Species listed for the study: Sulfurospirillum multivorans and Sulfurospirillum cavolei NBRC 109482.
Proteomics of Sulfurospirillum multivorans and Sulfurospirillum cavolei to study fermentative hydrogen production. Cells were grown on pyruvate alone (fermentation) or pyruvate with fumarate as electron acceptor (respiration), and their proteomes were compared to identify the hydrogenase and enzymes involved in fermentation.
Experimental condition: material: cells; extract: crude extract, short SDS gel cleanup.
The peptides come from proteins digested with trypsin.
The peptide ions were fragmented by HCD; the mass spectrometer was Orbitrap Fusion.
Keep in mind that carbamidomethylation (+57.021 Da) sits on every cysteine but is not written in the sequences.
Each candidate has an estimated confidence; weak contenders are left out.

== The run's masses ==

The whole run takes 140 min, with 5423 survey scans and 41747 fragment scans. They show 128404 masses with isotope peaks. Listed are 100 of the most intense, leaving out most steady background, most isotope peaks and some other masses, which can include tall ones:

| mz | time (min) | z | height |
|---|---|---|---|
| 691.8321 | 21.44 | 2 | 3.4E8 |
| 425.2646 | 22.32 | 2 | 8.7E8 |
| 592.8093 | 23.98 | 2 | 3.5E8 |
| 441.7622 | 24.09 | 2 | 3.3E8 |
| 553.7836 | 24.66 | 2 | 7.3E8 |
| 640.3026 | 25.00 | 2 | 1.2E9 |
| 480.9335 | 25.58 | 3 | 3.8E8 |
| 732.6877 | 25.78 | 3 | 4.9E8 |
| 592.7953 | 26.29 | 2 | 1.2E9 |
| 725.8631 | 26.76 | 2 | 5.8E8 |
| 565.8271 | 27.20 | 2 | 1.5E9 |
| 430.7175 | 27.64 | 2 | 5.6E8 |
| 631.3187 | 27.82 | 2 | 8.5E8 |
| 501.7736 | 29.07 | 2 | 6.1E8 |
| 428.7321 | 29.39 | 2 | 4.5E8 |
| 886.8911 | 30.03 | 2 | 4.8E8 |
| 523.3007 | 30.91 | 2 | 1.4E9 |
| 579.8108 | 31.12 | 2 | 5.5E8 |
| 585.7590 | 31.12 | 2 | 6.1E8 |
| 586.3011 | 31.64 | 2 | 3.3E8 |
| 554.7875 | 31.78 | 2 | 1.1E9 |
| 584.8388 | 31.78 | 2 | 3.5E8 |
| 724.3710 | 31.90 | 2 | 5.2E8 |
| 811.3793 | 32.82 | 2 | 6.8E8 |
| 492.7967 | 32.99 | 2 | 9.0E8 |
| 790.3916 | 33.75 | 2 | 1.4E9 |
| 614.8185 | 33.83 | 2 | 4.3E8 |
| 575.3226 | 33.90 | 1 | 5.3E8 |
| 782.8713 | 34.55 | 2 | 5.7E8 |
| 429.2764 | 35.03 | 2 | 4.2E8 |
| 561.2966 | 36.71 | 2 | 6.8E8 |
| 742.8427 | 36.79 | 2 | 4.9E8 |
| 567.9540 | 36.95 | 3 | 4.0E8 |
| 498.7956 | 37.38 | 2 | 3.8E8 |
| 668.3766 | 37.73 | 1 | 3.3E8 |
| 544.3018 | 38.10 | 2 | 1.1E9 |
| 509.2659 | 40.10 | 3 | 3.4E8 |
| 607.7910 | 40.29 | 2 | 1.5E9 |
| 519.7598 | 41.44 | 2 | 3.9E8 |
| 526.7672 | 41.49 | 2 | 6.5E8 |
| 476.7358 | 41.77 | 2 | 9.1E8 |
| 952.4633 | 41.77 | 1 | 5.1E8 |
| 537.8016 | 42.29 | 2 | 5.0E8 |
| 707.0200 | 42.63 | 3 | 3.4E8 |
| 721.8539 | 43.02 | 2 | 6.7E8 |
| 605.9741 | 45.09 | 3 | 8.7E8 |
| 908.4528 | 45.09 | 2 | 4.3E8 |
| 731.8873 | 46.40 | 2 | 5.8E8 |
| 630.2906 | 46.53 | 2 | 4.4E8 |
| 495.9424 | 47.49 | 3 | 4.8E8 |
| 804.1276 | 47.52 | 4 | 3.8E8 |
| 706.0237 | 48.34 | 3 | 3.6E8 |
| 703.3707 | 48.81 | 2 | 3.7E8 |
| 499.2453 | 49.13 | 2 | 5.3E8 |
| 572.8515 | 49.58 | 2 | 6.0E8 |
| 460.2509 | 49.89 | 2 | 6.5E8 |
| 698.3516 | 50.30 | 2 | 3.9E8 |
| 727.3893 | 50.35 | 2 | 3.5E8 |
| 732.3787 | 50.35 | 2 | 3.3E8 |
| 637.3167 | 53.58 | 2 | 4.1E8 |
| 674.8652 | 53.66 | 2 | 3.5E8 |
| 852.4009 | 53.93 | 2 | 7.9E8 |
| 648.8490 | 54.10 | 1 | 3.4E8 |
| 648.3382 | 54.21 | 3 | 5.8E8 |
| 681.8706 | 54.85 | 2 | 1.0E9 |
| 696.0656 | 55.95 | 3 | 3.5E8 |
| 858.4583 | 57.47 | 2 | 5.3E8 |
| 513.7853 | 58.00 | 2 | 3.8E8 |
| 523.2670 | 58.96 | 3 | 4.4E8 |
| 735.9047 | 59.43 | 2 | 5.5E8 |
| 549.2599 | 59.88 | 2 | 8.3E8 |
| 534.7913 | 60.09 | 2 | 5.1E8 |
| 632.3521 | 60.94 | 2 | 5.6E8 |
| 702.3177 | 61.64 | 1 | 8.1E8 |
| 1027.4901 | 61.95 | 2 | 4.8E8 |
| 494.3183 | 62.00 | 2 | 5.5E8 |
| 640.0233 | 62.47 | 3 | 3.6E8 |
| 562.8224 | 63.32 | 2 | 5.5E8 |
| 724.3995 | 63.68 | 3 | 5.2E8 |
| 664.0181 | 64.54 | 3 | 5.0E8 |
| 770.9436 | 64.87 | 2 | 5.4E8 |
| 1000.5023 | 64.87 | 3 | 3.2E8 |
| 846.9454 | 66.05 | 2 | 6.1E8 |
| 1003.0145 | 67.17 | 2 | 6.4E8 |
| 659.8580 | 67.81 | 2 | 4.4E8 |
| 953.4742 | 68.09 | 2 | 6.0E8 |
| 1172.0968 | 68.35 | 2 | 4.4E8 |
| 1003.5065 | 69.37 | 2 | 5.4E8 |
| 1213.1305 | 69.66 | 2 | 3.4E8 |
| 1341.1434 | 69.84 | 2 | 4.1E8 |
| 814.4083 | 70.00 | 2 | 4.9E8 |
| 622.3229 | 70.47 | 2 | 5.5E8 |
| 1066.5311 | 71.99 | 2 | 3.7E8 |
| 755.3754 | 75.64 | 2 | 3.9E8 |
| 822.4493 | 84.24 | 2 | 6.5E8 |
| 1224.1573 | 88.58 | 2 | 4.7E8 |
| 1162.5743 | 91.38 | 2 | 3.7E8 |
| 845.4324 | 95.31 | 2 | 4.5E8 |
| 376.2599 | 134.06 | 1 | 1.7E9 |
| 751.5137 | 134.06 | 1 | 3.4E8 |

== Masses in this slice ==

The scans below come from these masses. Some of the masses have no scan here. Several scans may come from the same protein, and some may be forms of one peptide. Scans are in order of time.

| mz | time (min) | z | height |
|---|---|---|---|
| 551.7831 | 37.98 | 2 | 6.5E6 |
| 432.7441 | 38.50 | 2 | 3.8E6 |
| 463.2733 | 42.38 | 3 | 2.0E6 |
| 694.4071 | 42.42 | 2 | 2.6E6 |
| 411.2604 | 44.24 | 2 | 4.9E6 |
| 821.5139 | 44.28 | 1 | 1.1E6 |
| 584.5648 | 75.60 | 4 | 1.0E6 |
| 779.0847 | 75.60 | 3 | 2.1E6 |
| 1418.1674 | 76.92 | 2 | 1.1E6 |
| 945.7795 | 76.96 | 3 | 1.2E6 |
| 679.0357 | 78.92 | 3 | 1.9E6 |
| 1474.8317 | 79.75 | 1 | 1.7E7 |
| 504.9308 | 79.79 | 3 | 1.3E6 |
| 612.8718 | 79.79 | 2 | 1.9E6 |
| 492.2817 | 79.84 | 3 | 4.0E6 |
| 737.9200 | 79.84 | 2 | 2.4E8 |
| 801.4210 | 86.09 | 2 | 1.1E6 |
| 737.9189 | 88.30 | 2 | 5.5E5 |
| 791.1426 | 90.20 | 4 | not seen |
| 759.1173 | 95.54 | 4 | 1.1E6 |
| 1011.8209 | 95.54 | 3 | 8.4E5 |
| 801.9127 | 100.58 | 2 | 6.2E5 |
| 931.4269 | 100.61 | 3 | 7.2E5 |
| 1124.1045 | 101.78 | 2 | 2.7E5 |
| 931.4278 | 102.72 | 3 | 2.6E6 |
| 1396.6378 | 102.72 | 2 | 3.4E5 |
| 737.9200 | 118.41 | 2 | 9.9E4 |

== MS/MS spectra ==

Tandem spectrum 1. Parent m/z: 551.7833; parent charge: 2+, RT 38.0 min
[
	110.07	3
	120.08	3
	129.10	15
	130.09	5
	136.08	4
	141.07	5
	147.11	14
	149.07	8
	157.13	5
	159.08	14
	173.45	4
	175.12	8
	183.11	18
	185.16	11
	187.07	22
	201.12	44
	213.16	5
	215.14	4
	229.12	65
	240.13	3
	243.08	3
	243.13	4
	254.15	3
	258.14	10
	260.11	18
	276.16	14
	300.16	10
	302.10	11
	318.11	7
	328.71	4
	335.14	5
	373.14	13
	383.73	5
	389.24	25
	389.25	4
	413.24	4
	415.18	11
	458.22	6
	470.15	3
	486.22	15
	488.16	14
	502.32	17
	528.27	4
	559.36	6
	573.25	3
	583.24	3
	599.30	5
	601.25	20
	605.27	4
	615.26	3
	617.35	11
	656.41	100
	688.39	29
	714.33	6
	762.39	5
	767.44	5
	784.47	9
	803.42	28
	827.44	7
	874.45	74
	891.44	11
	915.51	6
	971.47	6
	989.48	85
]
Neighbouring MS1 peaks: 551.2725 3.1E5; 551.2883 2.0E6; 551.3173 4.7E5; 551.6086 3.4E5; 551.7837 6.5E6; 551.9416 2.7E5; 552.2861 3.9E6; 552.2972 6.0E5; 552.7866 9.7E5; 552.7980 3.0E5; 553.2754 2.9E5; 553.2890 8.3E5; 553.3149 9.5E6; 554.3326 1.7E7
Best match: IDADADIIEK (confidence 99%)
Source protein: Magnesium transport protein CorA (corA, A0AA86AMZ7)
Fragment matches: y1 147.11 | y2 276.16 | y3 389.24 | y4 502.32 | y5 617.35 | y6 688.39 | y7 803.42 | y8 874.45 | y9 989.48 | b2 229.12 | b3 300.16 | b4 415.18 | b5 486.22 | b6 601.25 | b7 714.33 | y1-H2O 129.10 | y1-NH3 130.09 | y2-H2O 258.14 | y9-H2O 971.47 | b6-H2O 583.24 | a2 201.12 | a5 458.22 | a6 573.25 | int. IE-CO 215.14 | int. IE 243.13 | int. DAD 302.10 | int. DADA 373.14 | int. ADII 413.24
Likely interfering peptide: GEMQPGITLR, 2+, precursor 551.29. Ions: y1 175.12 | b2 187.07 | b3 318.11 | y3 389.25 | y5 559.36 | y6 656.41 | y7 784.47 | y8 915.51

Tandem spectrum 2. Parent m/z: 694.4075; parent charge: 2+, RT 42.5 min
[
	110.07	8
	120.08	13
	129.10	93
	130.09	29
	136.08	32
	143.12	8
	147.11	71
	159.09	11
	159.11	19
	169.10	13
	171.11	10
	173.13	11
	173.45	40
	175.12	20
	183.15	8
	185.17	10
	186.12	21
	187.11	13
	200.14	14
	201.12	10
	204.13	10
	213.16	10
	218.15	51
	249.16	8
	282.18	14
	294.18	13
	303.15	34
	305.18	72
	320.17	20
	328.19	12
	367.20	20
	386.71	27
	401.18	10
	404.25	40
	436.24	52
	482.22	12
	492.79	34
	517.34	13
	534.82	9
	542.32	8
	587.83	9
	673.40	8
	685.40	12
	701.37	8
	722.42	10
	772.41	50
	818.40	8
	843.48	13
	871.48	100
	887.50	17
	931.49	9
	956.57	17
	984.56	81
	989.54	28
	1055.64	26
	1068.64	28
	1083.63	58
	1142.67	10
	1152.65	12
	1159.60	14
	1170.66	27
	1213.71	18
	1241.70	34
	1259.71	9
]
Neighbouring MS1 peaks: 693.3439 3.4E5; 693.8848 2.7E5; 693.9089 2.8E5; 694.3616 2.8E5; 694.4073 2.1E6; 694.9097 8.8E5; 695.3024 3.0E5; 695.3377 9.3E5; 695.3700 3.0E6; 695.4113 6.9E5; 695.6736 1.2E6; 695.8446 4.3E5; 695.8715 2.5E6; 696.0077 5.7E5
Best match: YRPNVAAVIVSAK (confidence 99%)
Source protein: RNA pyrophosphohydrolase (rppH, A0AA86E030)
Fragment matches: y1 147.11 | y2 218.15 | y3 305.18 | y4 404.25 | y5 517.34 | y11 1068.64 | y11++ 534.82 | b2 320.17 | b6 701.37 | b7 772.41 | b7++ 386.71 | b8 871.48 | b8++ 436.24 | b9 984.56 | b9++ 492.79 | b10 1083.63 | b10++ 542.32 | b11 1170.66 | b12 1241.70 | y1-H2O 129.10 | y1-NH3 130.09 | y2-H2O 200.14 | y2-NH3 201.12 | b2-NH3 303.15 | b11-H2O 1152.65 | a8 843.48 | a9 956.57 | a10 1055.64 | a11 1142.67 | a12 1213.71 | precursor-H2O++ 685.40 | int. VA-CO 143.12 | int. VS-CO 159.11 | int. VS-H2O 169.10 | int. VA 171.11 | int. VI-CO 185.17 | int. VS 187.11 | int. VI 213.16 | Imm-Y 136.08

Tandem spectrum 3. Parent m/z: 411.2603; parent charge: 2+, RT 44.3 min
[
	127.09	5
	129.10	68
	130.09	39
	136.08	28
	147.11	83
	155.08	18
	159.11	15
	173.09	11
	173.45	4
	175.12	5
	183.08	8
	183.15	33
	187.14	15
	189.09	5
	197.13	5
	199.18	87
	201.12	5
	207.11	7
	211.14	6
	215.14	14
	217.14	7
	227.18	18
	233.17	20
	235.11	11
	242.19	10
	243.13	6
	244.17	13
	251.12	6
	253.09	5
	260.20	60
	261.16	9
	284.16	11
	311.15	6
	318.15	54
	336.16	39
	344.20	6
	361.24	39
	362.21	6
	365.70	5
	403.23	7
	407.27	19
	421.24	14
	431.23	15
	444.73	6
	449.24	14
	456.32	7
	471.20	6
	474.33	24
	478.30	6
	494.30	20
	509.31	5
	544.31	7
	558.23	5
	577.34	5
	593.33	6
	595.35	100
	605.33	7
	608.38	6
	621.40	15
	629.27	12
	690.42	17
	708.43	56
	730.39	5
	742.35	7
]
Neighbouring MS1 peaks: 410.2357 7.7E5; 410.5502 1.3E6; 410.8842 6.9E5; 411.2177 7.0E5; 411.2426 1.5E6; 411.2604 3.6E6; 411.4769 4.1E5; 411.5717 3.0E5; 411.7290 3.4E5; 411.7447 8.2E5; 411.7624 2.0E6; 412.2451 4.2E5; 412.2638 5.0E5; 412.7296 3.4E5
Best match: ILTSFIK (confidence 99%)
Source protein: Magnesium transport protein CorA (corA, A0AA86AMZ7)
Fragment matches: y1 147.11 | y2 260.20 | y3 407.27 | y4 494.30 | y5 595.35 | y6 708.43 | b2 227.18 | y1-H2O 129.10 | y1-NH3 130.09 | y2-H2O 242.19 | y5-H2O 577.34 | y6-H2O 690.42 | b5-H2O 544.31 | a2 199.18 | int. LT-CO 187.14 | int. TS 189.09 | int. LT-H2O 197.13 | int. SF-CO 207.11 | int. LT 215.14 | int. FI-CO 233.17 | int. SF 235.11 | int. FI 261.16 | int. TSF-H2O 318.15 | int. TSF 336.16 | int. LTSF 449.24

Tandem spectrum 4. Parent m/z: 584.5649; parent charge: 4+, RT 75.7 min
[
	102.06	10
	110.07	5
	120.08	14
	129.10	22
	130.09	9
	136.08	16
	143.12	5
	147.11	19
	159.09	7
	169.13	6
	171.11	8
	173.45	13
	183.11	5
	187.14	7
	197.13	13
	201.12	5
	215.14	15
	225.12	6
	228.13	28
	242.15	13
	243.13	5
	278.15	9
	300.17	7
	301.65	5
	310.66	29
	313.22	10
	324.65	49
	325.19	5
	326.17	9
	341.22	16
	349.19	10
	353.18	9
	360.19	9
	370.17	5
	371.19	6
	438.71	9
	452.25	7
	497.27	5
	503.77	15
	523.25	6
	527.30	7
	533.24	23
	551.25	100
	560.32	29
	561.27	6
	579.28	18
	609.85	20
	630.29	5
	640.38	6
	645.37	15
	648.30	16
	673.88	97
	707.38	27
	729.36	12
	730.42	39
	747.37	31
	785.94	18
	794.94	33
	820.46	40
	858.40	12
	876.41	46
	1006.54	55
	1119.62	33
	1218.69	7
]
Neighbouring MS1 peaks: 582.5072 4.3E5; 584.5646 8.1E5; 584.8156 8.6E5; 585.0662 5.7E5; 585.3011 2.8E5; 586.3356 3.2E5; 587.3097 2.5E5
Best match: DGKSYPVELGAVLWLKTEAMK (confidence 99%)
Source protein: Periplasmic component of nickel/cobalt ECF transporter, NikK (SMUL_1631, A0AA86AMC1)
Fragment matches: y1 147.11 | y2 278.15 | y3 349.19 | y5 579.28 | y6 707.38 | y7 820.46 | y8 1006.54 | y8++ 503.77 | y9 1119.62 | y9++ 560.32 | y10 1218.69 | y10++ 609.85 | y11++ 645.37 | y12++ 673.88 | y13++ 730.42 | y14++ 794.94 | b5 551.25 | b6 648.30 | b6++ 324.65 | b7 747.37 | b8 876.41 | b8++ 438.71 | y1-H2O 129.10 | y1-NH3 130.09 | y5-H2O 561.27 | y14-H2O++ 785.94 | b4-H2O 370.17 | b5-H2O 533.24 | b6-H2O 630.29 | b7-H2O 729.36 | b8-H2O 858.40 | a5 523.25 | int. LG-CO 143.12 | int. PV-CO 169.13 | int. LG 171.11 | int. PV 197.13 | int. EL-CO 215.14 | int. EL-H2O 225.12 | int. GAV 228.13 | int. LGA 242.15 | int. EL 243.13 | int. LW 300.17 | int. PVE 326.17 | int. LGAV 341.22 | int. YPV 360.19 | int. ELGA 371.19 | Imm-E 102.06 | Imm-Y 136.08 | Imm-W 159.09

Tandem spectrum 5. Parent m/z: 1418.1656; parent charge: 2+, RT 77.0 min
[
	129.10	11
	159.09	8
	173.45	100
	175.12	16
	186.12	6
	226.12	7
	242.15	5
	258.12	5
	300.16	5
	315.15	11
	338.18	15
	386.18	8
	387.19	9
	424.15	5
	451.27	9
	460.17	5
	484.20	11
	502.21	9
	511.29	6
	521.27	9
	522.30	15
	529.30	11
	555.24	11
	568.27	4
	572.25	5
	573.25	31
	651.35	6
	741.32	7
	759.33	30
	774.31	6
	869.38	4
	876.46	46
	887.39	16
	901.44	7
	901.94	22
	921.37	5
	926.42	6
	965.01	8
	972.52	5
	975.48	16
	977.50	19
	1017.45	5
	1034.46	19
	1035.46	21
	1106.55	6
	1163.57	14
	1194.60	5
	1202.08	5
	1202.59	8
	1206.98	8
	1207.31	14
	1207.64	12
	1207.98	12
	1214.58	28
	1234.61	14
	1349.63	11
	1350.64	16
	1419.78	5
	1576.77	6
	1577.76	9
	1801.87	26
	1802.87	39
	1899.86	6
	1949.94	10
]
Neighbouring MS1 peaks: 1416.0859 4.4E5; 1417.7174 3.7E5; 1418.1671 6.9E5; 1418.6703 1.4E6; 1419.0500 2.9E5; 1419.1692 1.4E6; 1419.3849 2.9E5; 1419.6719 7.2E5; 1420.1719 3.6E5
Best match: SDIADAWQFPQGGIDAGETPQEALYR (confidence 99%)
Source protein: RNA pyrophosphohydrolase (rppH, A0AA86E030)
Fragment matches: y1 175.12 | y2 338.18 | y3 451.27 | y4 522.30 | y5 651.35 | y7 876.46 | y8 977.50 | y9 1106.55 | y10 1163.57 | y11 1234.61 | y12 1349.63 | y15 1576.77 | y17 1801.87 | y17++ 901.44 | b4 387.19 | b5 502.21 | b6 573.25 | b7 759.33 | b8 887.39 | b9 1034.46 | b5-H2O 484.20 | b6-H2O 555.24 | b7-H2O 741.32 | b8-H2O 869.38 | int. PQ 226.12 | int. AW 258.12 | int. DIA 300.16 | int. WQ 315.15 | int. AWQ 386.18 | int. PQGGID 568.27 | Imm-W 159.09 | b9 13C 1035.46 | y12 13C 1350.64 | y15 13C 1577.76 | y17 13C 1802.87

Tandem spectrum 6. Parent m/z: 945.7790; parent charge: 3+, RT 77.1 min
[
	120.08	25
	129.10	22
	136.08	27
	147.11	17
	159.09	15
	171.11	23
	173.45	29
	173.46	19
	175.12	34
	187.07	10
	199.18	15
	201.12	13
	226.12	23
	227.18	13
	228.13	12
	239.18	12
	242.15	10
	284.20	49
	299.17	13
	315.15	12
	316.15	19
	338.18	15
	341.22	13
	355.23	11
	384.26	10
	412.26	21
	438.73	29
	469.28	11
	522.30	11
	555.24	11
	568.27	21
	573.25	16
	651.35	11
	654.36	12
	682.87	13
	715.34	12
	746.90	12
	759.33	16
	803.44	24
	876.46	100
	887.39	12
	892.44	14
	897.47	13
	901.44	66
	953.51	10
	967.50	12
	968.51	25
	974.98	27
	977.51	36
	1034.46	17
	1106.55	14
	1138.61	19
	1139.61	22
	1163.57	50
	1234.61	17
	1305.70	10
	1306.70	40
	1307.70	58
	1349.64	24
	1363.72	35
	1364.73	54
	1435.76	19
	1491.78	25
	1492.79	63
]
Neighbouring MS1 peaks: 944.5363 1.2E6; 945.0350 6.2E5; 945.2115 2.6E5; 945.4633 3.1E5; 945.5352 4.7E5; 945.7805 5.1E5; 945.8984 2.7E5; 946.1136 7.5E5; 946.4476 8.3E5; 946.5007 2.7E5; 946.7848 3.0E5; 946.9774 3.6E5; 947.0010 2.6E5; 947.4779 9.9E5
Same neutral mass as scan 5, in a different charge state and at about the same time. Shared peaks include scan 5's y5, y7, y8, y9, y10, y11, y12 and y17++.
Best match: SDIADAWQFPQGGIDAGETPQEALYR (confidence 99%)
Source protein: RNA pyrophosphohydrolase (rppH, A0AA86E030)
Fragment matches: y1 175.12 | y2 338.18 | y4 522.30 | y5 651.35 | y7 876.46 | y7++ 438.73 | y8 977.51 | y9 1106.55 | y10 1163.57 | y11 1234.61 | y12 1349.64 | y17++ 901.44 | y18++ 974.98 | b3 316.15 | b6 573.25 | b7 759.33 | b8 887.39 | b9 1034.46 | y17-H2O++ 892.44 | b6-H2O 555.24 | int. GI 171.11 | int. AD 187.07 | int. PQ 226.12 | int. GGI 228.13 | int. WQ 315.15 | int. PQGGID 568.27 | Imm-F 120.08 | Imm-Y 136.08 | Imm-W 159.09

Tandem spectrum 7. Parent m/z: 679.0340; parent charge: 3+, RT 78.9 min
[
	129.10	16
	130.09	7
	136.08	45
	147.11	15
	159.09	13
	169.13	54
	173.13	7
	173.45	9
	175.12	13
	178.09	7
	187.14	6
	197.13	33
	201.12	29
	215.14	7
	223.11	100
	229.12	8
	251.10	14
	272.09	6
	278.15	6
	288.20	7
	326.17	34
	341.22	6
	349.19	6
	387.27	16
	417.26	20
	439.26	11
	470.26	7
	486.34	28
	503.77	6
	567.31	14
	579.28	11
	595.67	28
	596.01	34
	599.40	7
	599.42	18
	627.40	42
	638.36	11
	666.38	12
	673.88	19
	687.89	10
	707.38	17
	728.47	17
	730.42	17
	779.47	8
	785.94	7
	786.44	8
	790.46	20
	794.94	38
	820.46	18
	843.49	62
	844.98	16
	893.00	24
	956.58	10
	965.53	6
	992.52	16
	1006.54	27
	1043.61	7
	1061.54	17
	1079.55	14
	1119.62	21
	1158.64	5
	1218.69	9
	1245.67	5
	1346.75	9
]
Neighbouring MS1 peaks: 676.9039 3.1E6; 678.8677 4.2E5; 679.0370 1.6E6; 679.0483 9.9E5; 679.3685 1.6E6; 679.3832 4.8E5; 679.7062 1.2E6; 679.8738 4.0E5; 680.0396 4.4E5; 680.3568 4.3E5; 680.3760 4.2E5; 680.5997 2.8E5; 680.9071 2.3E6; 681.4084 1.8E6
Compared with scan 4, this peptide measures about 300.15 Da lighter. Shared peaks include that scan's y7, y8, y8++, y9, y10, y12++, y13++ and y14++. Moved by the same mass: that scan's b5 to 251.10 (b2 here).
Best match: SYPVELGAVLWLKTEAMK (confidence 99%)
Source protein: Periplasmic component of nickel/cobalt ECF transporter, NikK (SMUL_1631, A0AA86AMC1)
Fragment matches: y1 147.11 | y2 278.15 | y3 349.19 | y5 579.28 | y6 707.38 | y7 820.46 | y8 1006.54 | y8++ 503.77 | y9 1119.62 | y10 1218.69 | y12 1346.75 | y12++ 673.88 | y13++ 730.42 | y14++ 794.94 | y16++ 893.00 | y16+++ 595.67 | b2 251.10 | y1-H2O 129.10 | y1-NH3 130.09 | y14-H2O++ 785.94 | y17-H2O++ 965.53 | a2 223.11 | int. PVE 326.17 | int. LGAV 341.22 | int. PVEL 439.26 | int. PVELGA 567.31 | Imm-Y 136.08 | Imm-W 159.09 | y16+++ 13C 596.01 | y14-H2O++ 13C 786.44

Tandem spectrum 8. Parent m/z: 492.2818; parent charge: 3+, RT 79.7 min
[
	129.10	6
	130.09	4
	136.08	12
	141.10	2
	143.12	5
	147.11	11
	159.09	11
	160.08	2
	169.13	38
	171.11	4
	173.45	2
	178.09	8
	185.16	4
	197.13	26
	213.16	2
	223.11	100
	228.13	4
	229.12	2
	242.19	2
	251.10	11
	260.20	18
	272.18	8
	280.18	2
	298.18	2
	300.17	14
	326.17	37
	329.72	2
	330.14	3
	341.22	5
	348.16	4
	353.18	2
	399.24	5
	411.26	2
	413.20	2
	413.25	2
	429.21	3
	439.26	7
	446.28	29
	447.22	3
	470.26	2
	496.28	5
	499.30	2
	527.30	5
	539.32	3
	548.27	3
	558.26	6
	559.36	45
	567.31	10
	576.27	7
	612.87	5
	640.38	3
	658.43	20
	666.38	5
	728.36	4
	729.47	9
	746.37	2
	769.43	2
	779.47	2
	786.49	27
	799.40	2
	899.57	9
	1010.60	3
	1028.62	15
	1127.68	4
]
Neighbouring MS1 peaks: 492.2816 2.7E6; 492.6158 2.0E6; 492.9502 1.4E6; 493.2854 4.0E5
Against scan 7, the neutral mass is about 560.26 Da lighter. The peaks in common include scan 7's b2 and y1. Moved by the same mass: that scan's y7 to 260.20 (y2 here), y8 to 446.28 (y3 here), y9 to 559.36 (y4 here), y10 to 658.43 (y5 here), y12 to 786.49 (y7 here).
Best match: SYPVELGAVLWLK (confidence 99%)
Source protein: Periplasmic component of nickel/cobalt ECF transporter, NikK (SMUL_1631, A0AA86AMC1)
Fragment matches: y1 147.11 | y2 260.20 | y3 446.28 | y4 559.36 | y4++ 280.18 | y5 658.43 | y5++ 329.72 | y6 729.47 | y7 786.49 | y8 899.57 | y9 1028.62 | y10 1127.68 | y11++ 612.87 | b2 251.10 | b3 348.16 | b4 447.22 | b5 576.27 | b7 746.37 | y1-H2O 129.10 | y1-NH3 130.09 | y2-H2O 242.19 | y9-H2O 1010.60 | b3-H2O 330.14 | b4-H2O 429.21 | b5-H2O 558.26 | b7-H2O 728.36 | b8-H2O 799.40 | a2 223.11 | a5 548.27 | int. LG-CO 143.12 | int. PV-CO 169.13 | int. LG 171.11 | int. VL-CO 185.16 | int. PV 197.13 | int. VL 213.16 | int. GAV 228.13 | int. VE 229.12 | int. LW-CO 272.18 | int. LW 300.17 | int. PVE 326.17 | int. LGAV 341.22 | int. VLW 399.24 | int. LWL 413.25 | int. PVEL 439.26 | int. PVELG 496.28 | int. PVELGA 567.31 | Imm-Y 136.08 | Imm-W 159.09

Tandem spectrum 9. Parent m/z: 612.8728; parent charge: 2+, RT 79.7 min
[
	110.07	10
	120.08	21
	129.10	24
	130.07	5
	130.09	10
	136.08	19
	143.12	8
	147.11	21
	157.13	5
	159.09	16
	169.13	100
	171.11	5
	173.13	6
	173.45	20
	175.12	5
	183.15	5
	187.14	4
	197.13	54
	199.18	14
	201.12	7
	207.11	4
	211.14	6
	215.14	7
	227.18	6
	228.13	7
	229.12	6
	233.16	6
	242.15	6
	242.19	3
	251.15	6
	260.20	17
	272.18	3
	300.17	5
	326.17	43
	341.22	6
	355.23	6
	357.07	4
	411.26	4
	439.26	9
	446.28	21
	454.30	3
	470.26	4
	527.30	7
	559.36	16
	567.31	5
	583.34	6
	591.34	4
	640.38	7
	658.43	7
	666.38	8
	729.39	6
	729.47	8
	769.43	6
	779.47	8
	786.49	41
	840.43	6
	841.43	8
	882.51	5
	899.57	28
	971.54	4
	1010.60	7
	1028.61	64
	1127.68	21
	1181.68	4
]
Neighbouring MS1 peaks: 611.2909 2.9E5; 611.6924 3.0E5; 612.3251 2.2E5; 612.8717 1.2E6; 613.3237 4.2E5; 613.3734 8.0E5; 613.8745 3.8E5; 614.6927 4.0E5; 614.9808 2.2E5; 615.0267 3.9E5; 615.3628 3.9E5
Compared with scan 8, the neutral mass is about 250.09 Da lighter. The peaks in common include that scan's y3, y4, y5, y6, y7, y8, y9 and y10. Moved by the same mass: that scan's b4 to 197.13 (b2 here), b5 to 326.17 (b3 here).
Best match: PVELGAVLWLK (confidence 99%)
Source protein: Periplasmic component of nickel/cobalt ECF transporter, NikK (SMUL_1631, A0AA86AMC1)
Fragment matches: y1 147.11 | y2 260.20 | y3 446.28 | y4 559.36 | y5 658.43 | y6 729.47 | y7 786.49 | y8 899.57 | y9 1028.61 | y10 1127.68 | b2 197.13 | b3 326.17 | b4 439.26 | b6 567.31 | b7 666.38 | b8 779.47 | y1-H2O 129.10 | y1-NH3 130.09 | y2-H2O 242.19 | y9-H2O 1010.60 | a2 169.13 | a4 411.26 | int. LG-CO 143.12 | int. LG 171.11 | int. VE-CO 201.12 | int. GAV 228.13 | int. VE 229.12 | int. LGA 242.15 | int. LW-CO 272.18 | int. LW 300.17 | int. LGAV 341.22 | Imm-W 159.09

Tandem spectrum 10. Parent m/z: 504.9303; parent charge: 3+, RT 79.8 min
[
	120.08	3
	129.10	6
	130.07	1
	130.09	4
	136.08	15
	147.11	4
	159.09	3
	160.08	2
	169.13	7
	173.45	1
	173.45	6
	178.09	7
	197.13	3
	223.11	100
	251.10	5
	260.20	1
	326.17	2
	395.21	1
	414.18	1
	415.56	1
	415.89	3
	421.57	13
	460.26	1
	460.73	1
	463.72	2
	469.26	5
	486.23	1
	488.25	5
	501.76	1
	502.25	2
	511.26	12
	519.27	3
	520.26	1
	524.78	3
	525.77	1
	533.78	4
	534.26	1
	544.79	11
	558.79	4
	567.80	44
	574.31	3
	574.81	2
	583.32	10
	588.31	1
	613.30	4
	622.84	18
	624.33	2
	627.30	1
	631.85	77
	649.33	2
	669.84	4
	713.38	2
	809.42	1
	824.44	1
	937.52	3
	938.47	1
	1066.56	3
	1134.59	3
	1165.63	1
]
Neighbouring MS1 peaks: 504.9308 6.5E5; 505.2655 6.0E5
Best match: unknown

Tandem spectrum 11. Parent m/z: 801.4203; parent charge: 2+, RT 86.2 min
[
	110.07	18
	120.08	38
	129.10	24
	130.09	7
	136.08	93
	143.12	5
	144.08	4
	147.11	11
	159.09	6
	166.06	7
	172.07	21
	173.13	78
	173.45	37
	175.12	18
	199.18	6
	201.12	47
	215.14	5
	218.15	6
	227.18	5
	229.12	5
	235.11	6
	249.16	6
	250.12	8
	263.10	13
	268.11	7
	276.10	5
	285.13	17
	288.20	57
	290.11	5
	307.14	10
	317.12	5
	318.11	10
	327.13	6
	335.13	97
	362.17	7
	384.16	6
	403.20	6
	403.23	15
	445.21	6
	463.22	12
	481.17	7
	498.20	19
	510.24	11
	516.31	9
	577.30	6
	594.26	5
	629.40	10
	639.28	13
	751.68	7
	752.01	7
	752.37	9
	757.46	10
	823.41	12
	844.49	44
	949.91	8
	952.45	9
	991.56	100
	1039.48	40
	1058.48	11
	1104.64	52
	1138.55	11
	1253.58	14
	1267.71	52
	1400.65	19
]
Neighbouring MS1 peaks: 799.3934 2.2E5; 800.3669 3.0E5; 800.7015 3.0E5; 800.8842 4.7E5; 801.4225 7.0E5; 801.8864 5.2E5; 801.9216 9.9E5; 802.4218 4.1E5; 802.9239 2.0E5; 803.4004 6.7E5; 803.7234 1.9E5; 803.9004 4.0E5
Best match: NGYYIFSQLLDIR (confidence 99%)
Source protein: Magnesium transport protein CorA (corA, A0AA86AMZ7)
Fragment matches: y1 175.12 | y2 288.20 | y3 403.23 | y4 516.31 | y5 629.40 | y6 757.46 | y7 844.49 | y8 991.56 | y9 1104.64 | y10 1267.71 | b2 172.07 | b3 335.13 | b4 498.20 | b3-H2O 317.12 | b3-NH3 318.11 | b4-NH3 481.17 | b5-NH3 594.26 | a2 144.08 | a3 307.14 | int. LL-CO 199.18 | int. LL 227.18 | int. LD 229.12 | int. FS 235.11 | int. YY 327.13 | int. GYY 384.16 | Imm-F 120.08 | Imm-Y 136.08
Likely interfering peptide: TVFDVSEAIETMMK, 2+, precursor 800.89. Ions: y1 147.11 | b2 201.12 | b4 463.22 | y4 510.24 | y5 639.28 | y6 752.37 | y7 823.41 | y8 952.45 | y9 1039.48 | y10 1138.55 | y11 1253.58 | y12 1400.65

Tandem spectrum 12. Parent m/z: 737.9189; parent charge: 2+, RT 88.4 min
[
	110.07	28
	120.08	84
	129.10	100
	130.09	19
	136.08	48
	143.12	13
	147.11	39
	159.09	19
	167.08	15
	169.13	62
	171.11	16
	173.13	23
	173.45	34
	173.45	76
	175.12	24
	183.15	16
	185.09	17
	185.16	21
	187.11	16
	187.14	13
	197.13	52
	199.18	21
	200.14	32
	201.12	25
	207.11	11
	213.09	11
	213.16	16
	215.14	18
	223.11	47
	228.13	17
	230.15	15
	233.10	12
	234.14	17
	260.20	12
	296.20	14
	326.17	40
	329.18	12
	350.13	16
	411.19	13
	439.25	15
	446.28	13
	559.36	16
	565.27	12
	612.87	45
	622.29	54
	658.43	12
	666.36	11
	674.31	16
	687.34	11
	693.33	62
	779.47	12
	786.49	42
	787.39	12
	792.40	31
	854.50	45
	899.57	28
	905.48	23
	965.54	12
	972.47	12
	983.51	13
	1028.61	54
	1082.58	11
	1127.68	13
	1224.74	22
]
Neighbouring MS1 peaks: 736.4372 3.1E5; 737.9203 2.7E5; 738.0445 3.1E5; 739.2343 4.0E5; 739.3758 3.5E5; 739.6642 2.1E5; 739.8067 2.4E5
The same neutral mass as scan 8, in a different charge state, but 9 min later. The peaks in common include scan 8's y3, y4, y5, y7, y8, y9, y10 and y11++.
Best match: SYPVELGAVLWLK (confidence 99%)
Source protein: Periplasmic component of nickel/cobalt ECF transporter, NikK (SMUL_1631, A0AA86AMC1)
Fragment matches: y1 147.11 | y2 260.20 | y3 446.28 | y4 559.36 | y5 658.43 | y7 786.49 | y8 899.57 | y9 1028.61 | y10 1127.68 | y11 1224.74 | y11++ 612.87 | y1-H2O 129.10 | y1-NH3 130.09 | b2-H2O 233.10 | a2 223.11 | int. GAV 228.13 | int. PVE 326.17 | int. PVEL 439.25 | Imm-Y 136.08 | Imm-W 159.09

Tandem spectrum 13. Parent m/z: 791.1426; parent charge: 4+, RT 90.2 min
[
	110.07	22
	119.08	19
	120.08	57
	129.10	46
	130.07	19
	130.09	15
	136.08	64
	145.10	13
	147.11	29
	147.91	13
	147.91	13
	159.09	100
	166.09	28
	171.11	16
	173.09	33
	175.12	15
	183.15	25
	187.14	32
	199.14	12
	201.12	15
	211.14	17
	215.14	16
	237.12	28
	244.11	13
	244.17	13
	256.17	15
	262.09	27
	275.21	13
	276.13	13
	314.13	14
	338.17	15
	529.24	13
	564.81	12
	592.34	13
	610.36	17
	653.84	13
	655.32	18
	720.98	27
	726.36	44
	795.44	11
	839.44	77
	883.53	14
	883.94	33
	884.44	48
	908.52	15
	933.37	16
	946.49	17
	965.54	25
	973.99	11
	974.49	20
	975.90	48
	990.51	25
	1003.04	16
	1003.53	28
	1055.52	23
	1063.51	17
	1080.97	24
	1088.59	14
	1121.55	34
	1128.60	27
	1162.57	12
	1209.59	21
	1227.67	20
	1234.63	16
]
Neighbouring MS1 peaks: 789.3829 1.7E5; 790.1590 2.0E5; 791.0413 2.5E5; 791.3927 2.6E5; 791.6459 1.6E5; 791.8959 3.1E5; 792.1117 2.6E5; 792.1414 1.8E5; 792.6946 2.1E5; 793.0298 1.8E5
Best match: N[+0.9840]GVFHVALPTDGWWGFAALMDDDEKIKK (confidence 85%)
Source protein: Periplasmic component of nickel/cobalt ECF transporter, NikK (SMUL_1631, A0AA86AMC1)
Fragment matches: y1 147.11 | y2 275.21 | y8 990.51 | y9 1121.55 | y10 1234.63 | y15++ 883.94 | b6 655.32 | b7 726.36 | b8 839.44 | b12 1209.59 | y1-H2O 129.10 | y1-NH3 130.09 | int. AAL 256.17 | int. GFA 276.13 | int. PTD 314.13 | Imm-H 110.07 | Imm-F 120.08 | Imm-W 159.09 | y15++ 13C 884.44

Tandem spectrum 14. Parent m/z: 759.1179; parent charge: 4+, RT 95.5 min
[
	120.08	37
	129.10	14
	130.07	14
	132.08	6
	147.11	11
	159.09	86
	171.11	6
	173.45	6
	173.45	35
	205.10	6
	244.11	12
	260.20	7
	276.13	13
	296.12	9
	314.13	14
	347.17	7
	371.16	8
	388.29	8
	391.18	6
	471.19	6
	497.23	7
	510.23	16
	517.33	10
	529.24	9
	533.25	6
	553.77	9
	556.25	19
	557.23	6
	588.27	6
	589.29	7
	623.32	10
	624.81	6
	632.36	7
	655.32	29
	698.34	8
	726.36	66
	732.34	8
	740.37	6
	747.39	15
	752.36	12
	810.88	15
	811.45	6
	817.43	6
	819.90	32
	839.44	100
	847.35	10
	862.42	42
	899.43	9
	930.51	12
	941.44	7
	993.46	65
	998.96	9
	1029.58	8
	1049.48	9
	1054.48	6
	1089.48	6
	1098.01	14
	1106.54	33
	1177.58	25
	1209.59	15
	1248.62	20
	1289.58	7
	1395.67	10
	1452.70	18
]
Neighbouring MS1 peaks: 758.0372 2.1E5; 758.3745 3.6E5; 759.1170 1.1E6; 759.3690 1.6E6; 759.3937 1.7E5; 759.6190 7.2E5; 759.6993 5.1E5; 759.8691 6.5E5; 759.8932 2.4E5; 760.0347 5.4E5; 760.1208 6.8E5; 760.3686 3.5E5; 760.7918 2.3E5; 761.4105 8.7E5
Relative to scan 13, this peptide measures about 128.10 Da lighter. Recurring here: scan 13's b6, b7, b8, b12 and y1. Shifted by that mass: scan 13's y8 to 862.42 (y7 here), y9 to 993.46 (y8 here), y10 to 1106.54 (y9 here).
Best match: N[+0.9840]GVFHVALPTDGWWGFAALMDDDEKIK (confidence 90%)
Source protein: Periplasmic component of nickel/cobalt ECF transporter, NikK (SMUL_1631, A0AA86AMC1)
Fragment matches: y1 147.11 | y2 260.20 | y3 388.29 | y4 517.33 | y5 632.36 | y6 747.39 | y7 862.42 | y8 993.46 | y8++ 497.23 | y9 1106.54 | y9++ 553.77 | y10 1177.58 | y10++ 589.29 | y11 1248.62 | y11++ 624.81 | y13 1452.70 | y16++ 941.44 | y17++ 998.96 | y18++ 1049.48 | y19++ 1098.01 | y19+++ 732.34 | b5 556.25 | b6 655.32 | b7 726.36 | b8 839.44 | b12 1209.59 | b13 1395.67 | b13++ 698.34 | b15++ 819.90 | y1-H2O 129.10 | b15-H2O++ 810.88 | a8 811.45 | int. VA 171.11 | int. GF 205.10 | int. GW 244.11 | int. GFA 276.13 | int. PTD-H2O 296.12 | int. PTD 314.13 | int. GFAA 347.17 | int. PTDG 371.16 | int. WGF 391.18 | int. PTDGW 557.23 | Imm-F 120.08 | Imm-W 159.09

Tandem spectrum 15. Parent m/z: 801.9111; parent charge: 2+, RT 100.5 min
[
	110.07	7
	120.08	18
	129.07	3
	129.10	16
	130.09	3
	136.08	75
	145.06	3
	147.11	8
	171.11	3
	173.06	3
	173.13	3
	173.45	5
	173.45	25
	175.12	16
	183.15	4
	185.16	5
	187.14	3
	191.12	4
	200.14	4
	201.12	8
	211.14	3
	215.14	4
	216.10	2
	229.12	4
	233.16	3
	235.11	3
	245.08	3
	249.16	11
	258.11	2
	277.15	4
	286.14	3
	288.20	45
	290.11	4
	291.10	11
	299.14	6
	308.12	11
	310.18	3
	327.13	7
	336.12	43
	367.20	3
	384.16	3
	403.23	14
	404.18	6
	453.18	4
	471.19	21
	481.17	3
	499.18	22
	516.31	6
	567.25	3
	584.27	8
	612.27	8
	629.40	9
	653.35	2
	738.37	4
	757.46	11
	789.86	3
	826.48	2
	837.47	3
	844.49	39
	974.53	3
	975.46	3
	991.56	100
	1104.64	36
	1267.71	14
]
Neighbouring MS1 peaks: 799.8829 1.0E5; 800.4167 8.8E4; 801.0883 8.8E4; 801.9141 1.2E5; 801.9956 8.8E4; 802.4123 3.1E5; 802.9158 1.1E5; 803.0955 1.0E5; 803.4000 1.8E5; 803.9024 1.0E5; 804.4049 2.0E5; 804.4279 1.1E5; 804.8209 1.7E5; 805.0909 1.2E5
Compared with scan 11, this peptide measures about 0.98 Da heavier. Recurring here: that scan's y3, y4, y5, y6, y7, y8, y9 and y10. Moved by the same mass: that scan's b2 to 173.06, b3 to 336.12, b4 to 499.18.
Best match: N[+0.9840]GYYIFSQLLDIR (confidence 98%)
Source protein: Magnesium transport protein CorA (corA, A0AA86AMZ7)
Fragment matches: y1 175.12 | y2 288.20 | y3 403.23 | y4 516.31 | y5 629.40 | y6 757.46 | y7 844.49 | y8 991.56 | y9 1104.64 | y10 1267.71 | b2 173.06 | b3 336.12 | b4 499.18 | b5 612.27 | y7-H2O 826.48 | y8-NH3 974.53 | b4-H2O 481.17 | a2 145.06 | a3 308.12 | a4 471.19 | a5 584.27 | int. LD-CO 201.12 | int. SQ 216.10 | int. LD 229.12 | int. FS 235.11 | int. YI-CO 249.16 | int. YI 277.15 | int. YY-CO 299.14 | int. YY 327.13 | int. GYY 384.16 | Imm-F 120.08 | Imm-Y 136.08

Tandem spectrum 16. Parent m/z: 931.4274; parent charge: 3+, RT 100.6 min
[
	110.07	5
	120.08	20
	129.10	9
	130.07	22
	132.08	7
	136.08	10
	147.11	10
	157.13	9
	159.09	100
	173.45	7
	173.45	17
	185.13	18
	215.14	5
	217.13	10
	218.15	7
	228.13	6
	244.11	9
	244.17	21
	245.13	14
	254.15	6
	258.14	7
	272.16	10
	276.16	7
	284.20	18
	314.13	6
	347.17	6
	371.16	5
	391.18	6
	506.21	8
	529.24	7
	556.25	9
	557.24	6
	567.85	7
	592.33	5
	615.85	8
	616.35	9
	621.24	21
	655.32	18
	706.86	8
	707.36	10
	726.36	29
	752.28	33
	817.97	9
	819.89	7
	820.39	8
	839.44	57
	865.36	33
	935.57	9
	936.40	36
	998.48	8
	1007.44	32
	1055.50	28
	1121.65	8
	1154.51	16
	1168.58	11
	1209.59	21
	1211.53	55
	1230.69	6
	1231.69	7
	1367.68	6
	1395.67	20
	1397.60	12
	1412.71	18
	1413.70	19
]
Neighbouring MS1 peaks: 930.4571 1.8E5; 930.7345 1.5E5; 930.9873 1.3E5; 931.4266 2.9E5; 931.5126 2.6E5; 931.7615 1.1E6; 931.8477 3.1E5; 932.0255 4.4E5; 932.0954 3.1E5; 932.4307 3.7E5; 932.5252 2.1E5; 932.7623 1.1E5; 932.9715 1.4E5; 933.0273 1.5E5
Compared with scan 14, the neutral mass is about 241.18 Da lighter. Shared peaks include that scan's b5, b6, b7, b8, b12, b13, b15++ and y1. Shifted by that mass: scan 14's y4 to 276.16 (y2 here), y5 to 391.18 (y3 here), y6 to 506.21 (y4 here), y7 to 621.24 (y5 here), y8 to 752.28 (y6 here).
Best match: N[+0.9840]GVFHVALPTDGWWGFAALMDDDEK (confidence 95%)
Source protein: Periplasmic component of nickel/cobalt ECF transporter, NikK (SMUL_1631, A0AA86AMC1)
Fragment matches: y1 147.11 | y2 276.16 | y3 391.18 | y4 506.21 | y5 621.24 | y6 752.28 | y7 865.36 | y8 936.40 | y9 1007.44 | y10 1154.51 | y11 1211.53 | y12 1397.60 | b5 556.25 | b6 655.32 | b7 726.36 | b8 839.44 | b12 1209.59 | b13 1395.67 | b15++ 819.89 | y1-H2O 129.10 | y2-H2O 258.14 | a13 1367.68 | int. AL-CO 157.13 | int. AL 185.13 | int. GW 244.11 | int. VAL 284.20 | int. PTD 314.13 | int. GFAA 347.17 | int. PTDG 371.16 | int. PTDGW 557.24 | Imm-H 110.07 | Imm-F 120.08 | Imm-W 159.09 | b15++ 13C 820.39

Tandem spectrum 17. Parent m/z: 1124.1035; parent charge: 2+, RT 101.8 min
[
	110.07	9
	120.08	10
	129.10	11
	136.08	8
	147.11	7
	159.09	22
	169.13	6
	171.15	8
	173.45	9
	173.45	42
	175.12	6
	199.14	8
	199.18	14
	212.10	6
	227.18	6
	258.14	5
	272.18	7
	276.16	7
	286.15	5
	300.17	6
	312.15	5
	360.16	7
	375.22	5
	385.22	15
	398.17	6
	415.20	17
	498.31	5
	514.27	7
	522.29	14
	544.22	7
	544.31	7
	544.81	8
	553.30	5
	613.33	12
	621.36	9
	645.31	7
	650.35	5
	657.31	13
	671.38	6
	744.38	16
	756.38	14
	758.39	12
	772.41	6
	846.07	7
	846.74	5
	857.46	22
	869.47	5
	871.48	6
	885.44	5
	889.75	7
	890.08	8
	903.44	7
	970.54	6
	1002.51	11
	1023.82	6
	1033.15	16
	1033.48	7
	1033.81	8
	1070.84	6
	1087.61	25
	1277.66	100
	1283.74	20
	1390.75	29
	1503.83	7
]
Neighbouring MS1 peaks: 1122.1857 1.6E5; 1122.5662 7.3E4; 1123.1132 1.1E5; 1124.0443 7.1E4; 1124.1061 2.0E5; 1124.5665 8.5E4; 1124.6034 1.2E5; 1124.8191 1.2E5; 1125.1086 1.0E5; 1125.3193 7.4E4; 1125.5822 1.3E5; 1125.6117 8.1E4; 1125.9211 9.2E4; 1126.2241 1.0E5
Best match: VVWLDMLLPTSEEIVFVEK (confidence 99%)
Source protein: Magnesium transport protein CorA (corA, A0AA86AMZ7)
Fragment matches: y1 147.11 | y2 276.16 | y3 375.22 | y4 522.29 | y5 621.36 | y11 1277.66 | y12 1390.75 | y13 1503.83 | b2 199.14 | b3 385.22 | b4 498.31 | b5 613.33 | b6 744.38 | b7 857.46 | b8 970.54 | y1-H2O 129.10 | y2-H2O 258.14 | a2 171.15 | int. LL-CO 199.18 | int. LL 227.18 | int. WL-CO 272.18 | int. VW 286.15 | int. WL 300.17 | int. LDM 360.16 | int. WLD 415.20 | int. VWLD 514.27 | int. PTSEE 544.22 | int. PTSEEI 657.31 | Imm-F 120.08 | Imm-W 159.09

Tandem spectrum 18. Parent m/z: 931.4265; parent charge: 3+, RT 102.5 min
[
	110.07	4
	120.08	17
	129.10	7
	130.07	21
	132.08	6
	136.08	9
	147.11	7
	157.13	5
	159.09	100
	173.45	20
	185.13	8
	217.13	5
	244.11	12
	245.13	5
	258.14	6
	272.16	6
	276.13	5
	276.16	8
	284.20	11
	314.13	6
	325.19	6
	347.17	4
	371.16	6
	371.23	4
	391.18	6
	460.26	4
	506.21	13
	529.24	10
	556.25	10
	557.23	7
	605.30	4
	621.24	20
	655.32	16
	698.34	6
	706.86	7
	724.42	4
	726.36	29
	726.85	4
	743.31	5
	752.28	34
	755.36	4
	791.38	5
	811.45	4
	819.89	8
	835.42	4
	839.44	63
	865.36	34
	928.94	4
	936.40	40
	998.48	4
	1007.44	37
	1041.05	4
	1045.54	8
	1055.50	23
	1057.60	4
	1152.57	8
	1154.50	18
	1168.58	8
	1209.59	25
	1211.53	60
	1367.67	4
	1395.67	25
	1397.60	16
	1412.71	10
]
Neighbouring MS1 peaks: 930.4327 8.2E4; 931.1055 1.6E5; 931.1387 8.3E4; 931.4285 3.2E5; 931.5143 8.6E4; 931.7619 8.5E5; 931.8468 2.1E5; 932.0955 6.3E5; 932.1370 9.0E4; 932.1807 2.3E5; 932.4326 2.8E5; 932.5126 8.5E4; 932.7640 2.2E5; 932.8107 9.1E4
Same precursor as scan 16, but 2 min later. Recurring here: scan 16's y5, y6, y7, y8, y9, y10, y11 and y12.
Best match: N[+0.9840]GVFHVALPTDGWWGFAALMDDDEK (confidence 95%)
Source protein: Periplasmic component of nickel/cobalt ECF transporter, NikK (SMUL_1631, A0AA86AMC1)
Fragment matches: y1 147.11 | y2 276.16 | y3 391.18 | y4 506.21 | y5 621.24 | y6 752.28 | y7 865.36 | y8 936.40 | y9 1007.44 | y10 1154.50 | y11 1211.53 | y12 1397.60 | b5 556.25 | b6 655.32 | b7 726.36 | b8 839.44 | b11 1152.57 | b12 1209.59 | b12++ 605.30 | b13 1395.67 | b13++ 698.34 | b14++ 791.38 | b15++ 819.89 | b17++ 928.94 | y1-H2O 129.10 | y2-H2O 258.14 | a8 811.45 | a13 1367.67 | int. AL-CO 157.13 | int. AL 185.13 | int. GW 244.11 | int. GFA 276.13 | int. VAL 284.20 | int. PTD 314.13 | int. GFAA 347.17 | int. PTDG 371.16 | int. PTDGW 557.23 | int. PTDGWW 743.31 | Imm-H 110.07 | Imm-F 120.08 | Imm-W 159.09

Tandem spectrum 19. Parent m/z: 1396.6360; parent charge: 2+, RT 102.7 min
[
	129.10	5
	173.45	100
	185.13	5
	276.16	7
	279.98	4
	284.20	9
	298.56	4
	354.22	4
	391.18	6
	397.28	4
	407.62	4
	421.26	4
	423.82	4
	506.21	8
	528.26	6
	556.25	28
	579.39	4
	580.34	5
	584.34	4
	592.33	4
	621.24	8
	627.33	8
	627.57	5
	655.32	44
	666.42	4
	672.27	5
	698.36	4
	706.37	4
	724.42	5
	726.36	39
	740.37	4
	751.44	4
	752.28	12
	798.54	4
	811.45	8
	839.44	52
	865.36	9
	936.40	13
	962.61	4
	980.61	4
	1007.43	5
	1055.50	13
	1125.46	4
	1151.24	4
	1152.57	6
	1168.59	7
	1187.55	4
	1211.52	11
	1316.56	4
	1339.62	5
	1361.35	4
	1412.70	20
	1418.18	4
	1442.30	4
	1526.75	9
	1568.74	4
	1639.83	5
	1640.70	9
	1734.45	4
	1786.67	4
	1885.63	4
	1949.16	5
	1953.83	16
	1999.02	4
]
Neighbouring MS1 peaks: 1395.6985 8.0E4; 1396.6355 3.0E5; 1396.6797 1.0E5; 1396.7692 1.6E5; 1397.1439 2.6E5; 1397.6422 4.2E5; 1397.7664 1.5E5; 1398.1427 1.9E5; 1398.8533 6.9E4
The same neutral mass as scan 18, in a different charge state and at about the same time. Recurring here: that scan's y3, y4, y5, y6, y7, y8, y9 and y11.
Best match: N[+0.9840]GVFHVALPTDGWWGFAALMDDDEK (confidence 85%)
Source protein: Periplasmic component of nickel/cobalt ECF transporter, NikK (SMUL_1631, A0AA86AMC1)
Fragment matches: y2 276.16 | y3 391.18 | y4 506.21 | y5 621.24 | y6 752.28 | y7 865.36 | y8 936.40 | y9 1007.43 | y11 1211.52 | y14 1640.70 | y17 1953.83 | y21++ 1187.55 | b5 556.25 | b6 655.32 | b7 726.36 | b8 839.44 | b11 1152.57 | y1-H2O 129.10 | a5 528.26 | a6 627.33 | a7 698.36 | a8 811.45 | int. AL 185.13 | int. VAL 284.20 | int. HVAL 421.26

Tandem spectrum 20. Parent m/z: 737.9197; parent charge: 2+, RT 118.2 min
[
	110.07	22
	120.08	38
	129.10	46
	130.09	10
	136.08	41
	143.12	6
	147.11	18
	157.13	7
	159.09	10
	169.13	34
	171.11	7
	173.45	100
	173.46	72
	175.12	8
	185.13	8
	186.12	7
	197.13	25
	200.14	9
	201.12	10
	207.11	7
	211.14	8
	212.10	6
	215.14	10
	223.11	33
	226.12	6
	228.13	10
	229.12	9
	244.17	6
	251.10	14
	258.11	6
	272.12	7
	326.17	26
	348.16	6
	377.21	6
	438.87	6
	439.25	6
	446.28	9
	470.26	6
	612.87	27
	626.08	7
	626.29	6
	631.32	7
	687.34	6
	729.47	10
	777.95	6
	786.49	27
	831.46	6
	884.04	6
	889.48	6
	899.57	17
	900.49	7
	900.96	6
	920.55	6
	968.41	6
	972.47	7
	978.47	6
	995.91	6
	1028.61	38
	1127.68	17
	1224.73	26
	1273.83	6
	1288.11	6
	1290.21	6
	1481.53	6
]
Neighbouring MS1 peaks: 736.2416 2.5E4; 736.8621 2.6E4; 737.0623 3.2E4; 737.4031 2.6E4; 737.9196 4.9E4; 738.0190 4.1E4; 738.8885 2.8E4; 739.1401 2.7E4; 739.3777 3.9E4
The same neutral mass as scan 8, at another charge, but 38 min later. Recurring here: that scan's y1, y3, y6, y7, y8, y9, y10 and y11++.
Best match: SYPVELGAVLWLK (confidence 99%)
Source protein: Periplasmic component of nickel/cobalt ECF transporter, NikK (SMUL_1631, A0AA86AMC1)
Fragment matches: y1 147.11 | y3 446.28 | y6 729.47 | y7 786.49 | y8 899.57 | y9 1028.61 | y10 1127.68 | y11 1224.73 | y11++ 612.87 | b2 251.10 | b3 348.16 | y1-H2O 129.10 | y1-NH3 130.09 | a2 223.11 | int. GAV 228.13 | int. PVE 326.17 | int. PVEL 439.25 | Imm-Y 136.08 | Imm-W 159.09

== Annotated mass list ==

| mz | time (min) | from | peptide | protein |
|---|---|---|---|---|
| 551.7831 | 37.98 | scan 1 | IDADADIIEK | corA |
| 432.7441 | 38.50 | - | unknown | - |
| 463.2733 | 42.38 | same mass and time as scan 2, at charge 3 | YRPNVAAVIVSAK | rppH |
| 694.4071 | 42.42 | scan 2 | YRPNVAAVIVSAK | rppH |
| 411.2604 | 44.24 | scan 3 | ILTSFIK | corA |
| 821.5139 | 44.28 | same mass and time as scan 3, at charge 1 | ILTSFIK | corA |
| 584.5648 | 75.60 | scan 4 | DGKSYPVELGAVLWLKTEAMK | Periplasmic component of nickel/cobalt ECF transporter, NikK (A0AA86AMC1) |
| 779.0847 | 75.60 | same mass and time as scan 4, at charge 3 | DGKSYPVELGAVLWLKTEAMK | Periplasmic component of nickel/cobalt ECF transporter, NikK (A0AA86AMC1) |
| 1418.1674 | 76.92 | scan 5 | SDIADAWQFPQGGIDAGETPQEALYR | rppH |
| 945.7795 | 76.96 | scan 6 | SDIADAWQFPQGGIDAGETPQEALYR | rppH |
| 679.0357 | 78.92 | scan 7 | SYPVELGAVLWLKTEAMK | Periplasmic component of nickel/cobalt ECF transporter, NikK (A0AA86AMC1) |
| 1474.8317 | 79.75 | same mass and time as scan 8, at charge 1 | SYPVELGAVLWLK | Periplasmic component of nickel/cobalt ECF transporter, NikK (A0AA86AMC1) |
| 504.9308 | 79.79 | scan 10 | unknown | - |
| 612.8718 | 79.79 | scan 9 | PVELGAVLWLK | Periplasmic component of nickel/cobalt ECF transporter, NikK (A0AA86AMC1) |
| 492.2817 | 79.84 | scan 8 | SYPVELGAVLWLK | Periplasmic component of nickel/cobalt ECF transporter, NikK (A0AA86AMC1) |
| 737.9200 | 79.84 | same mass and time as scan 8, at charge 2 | SYPVELGAVLWLK | Periplasmic component of nickel/cobalt ECF transporter, NikK (A0AA86AMC1) |
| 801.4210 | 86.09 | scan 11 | NGYYIFSQLLDIR | corA |
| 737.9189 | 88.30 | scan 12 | SYPVELGAVLWLK | Periplasmic component of nickel/cobalt ECF transporter, NikK (A0AA86AMC1) |
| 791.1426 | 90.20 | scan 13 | N[+0.9840]GVFHVALPTDGWWGFAALMDDDEKIKK | Periplasmic component of nickel/cobalt ECF transporter, NikK (A0AA86AMC1) |
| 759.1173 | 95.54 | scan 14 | N[+0.9840]GVFHVALPTDGWWGFAALMDDDEKIK | Periplasmic component of nickel/cobalt ECF transporter, NikK (A0AA86AMC1) |
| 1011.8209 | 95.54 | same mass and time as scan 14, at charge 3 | N[+0.9840]GVFHVALPTDGWWGFAALMDDDEKIK | Periplasmic component of nickel/cobalt ECF transporter, NikK (A0AA86AMC1) |
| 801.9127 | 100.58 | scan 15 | N[+0.9840]GYYIFSQLLDIR | corA |
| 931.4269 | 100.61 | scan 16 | N[+0.9840]GVFHVALPTDGWWGFAALMDDDEK | Periplasmic component of nickel/cobalt ECF transporter, NikK (A0AA86AMC1) |
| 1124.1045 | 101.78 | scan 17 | VVWLDMLLPTSEEIVFVEK | corA |
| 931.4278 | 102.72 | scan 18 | N[+0.9840]GVFHVALPTDGWWGFAALMDDDEK | Periplasmic component of nickel/cobalt ECF transporter, NikK (A0AA86AMC1) |
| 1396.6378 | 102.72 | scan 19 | N[+0.9840]GVFHVALPTDGWWGFAALMDDDEK | Periplasmic component of nickel/cobalt ECF transporter, NikK (A0AA86AMC1) |
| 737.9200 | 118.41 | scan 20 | SYPVELGAVLWLK | Periplasmic component of nickel/cobalt ECF transporter, NikK (A0AA86AMC1) |

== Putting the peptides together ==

- Scans 1, 3, 11, 15 and 17: 4 peptides of Magnesium transport protein CorA (corA, A0AA86AMZ7). These scans cover residues 31-49, 132-154 and 201-207 of its 320 residues.
- Scans 2, 5 and 6: 2 peptides of RNA pyrophosphohydrolase (rppH, A0AA86E030). These scans cover residues 7-19 and 32-57 of its 156 residues.
- Scans 4, 7, 8, 9, 12, 13, 14, 16, 18, 19 and 20: 7 peptides of Periplasmic component of nickel/cobalt ECF transporter, NikK (SMUL_1631, A0AA86AMC1). These scans cover residues 200-248 of its 248 residues.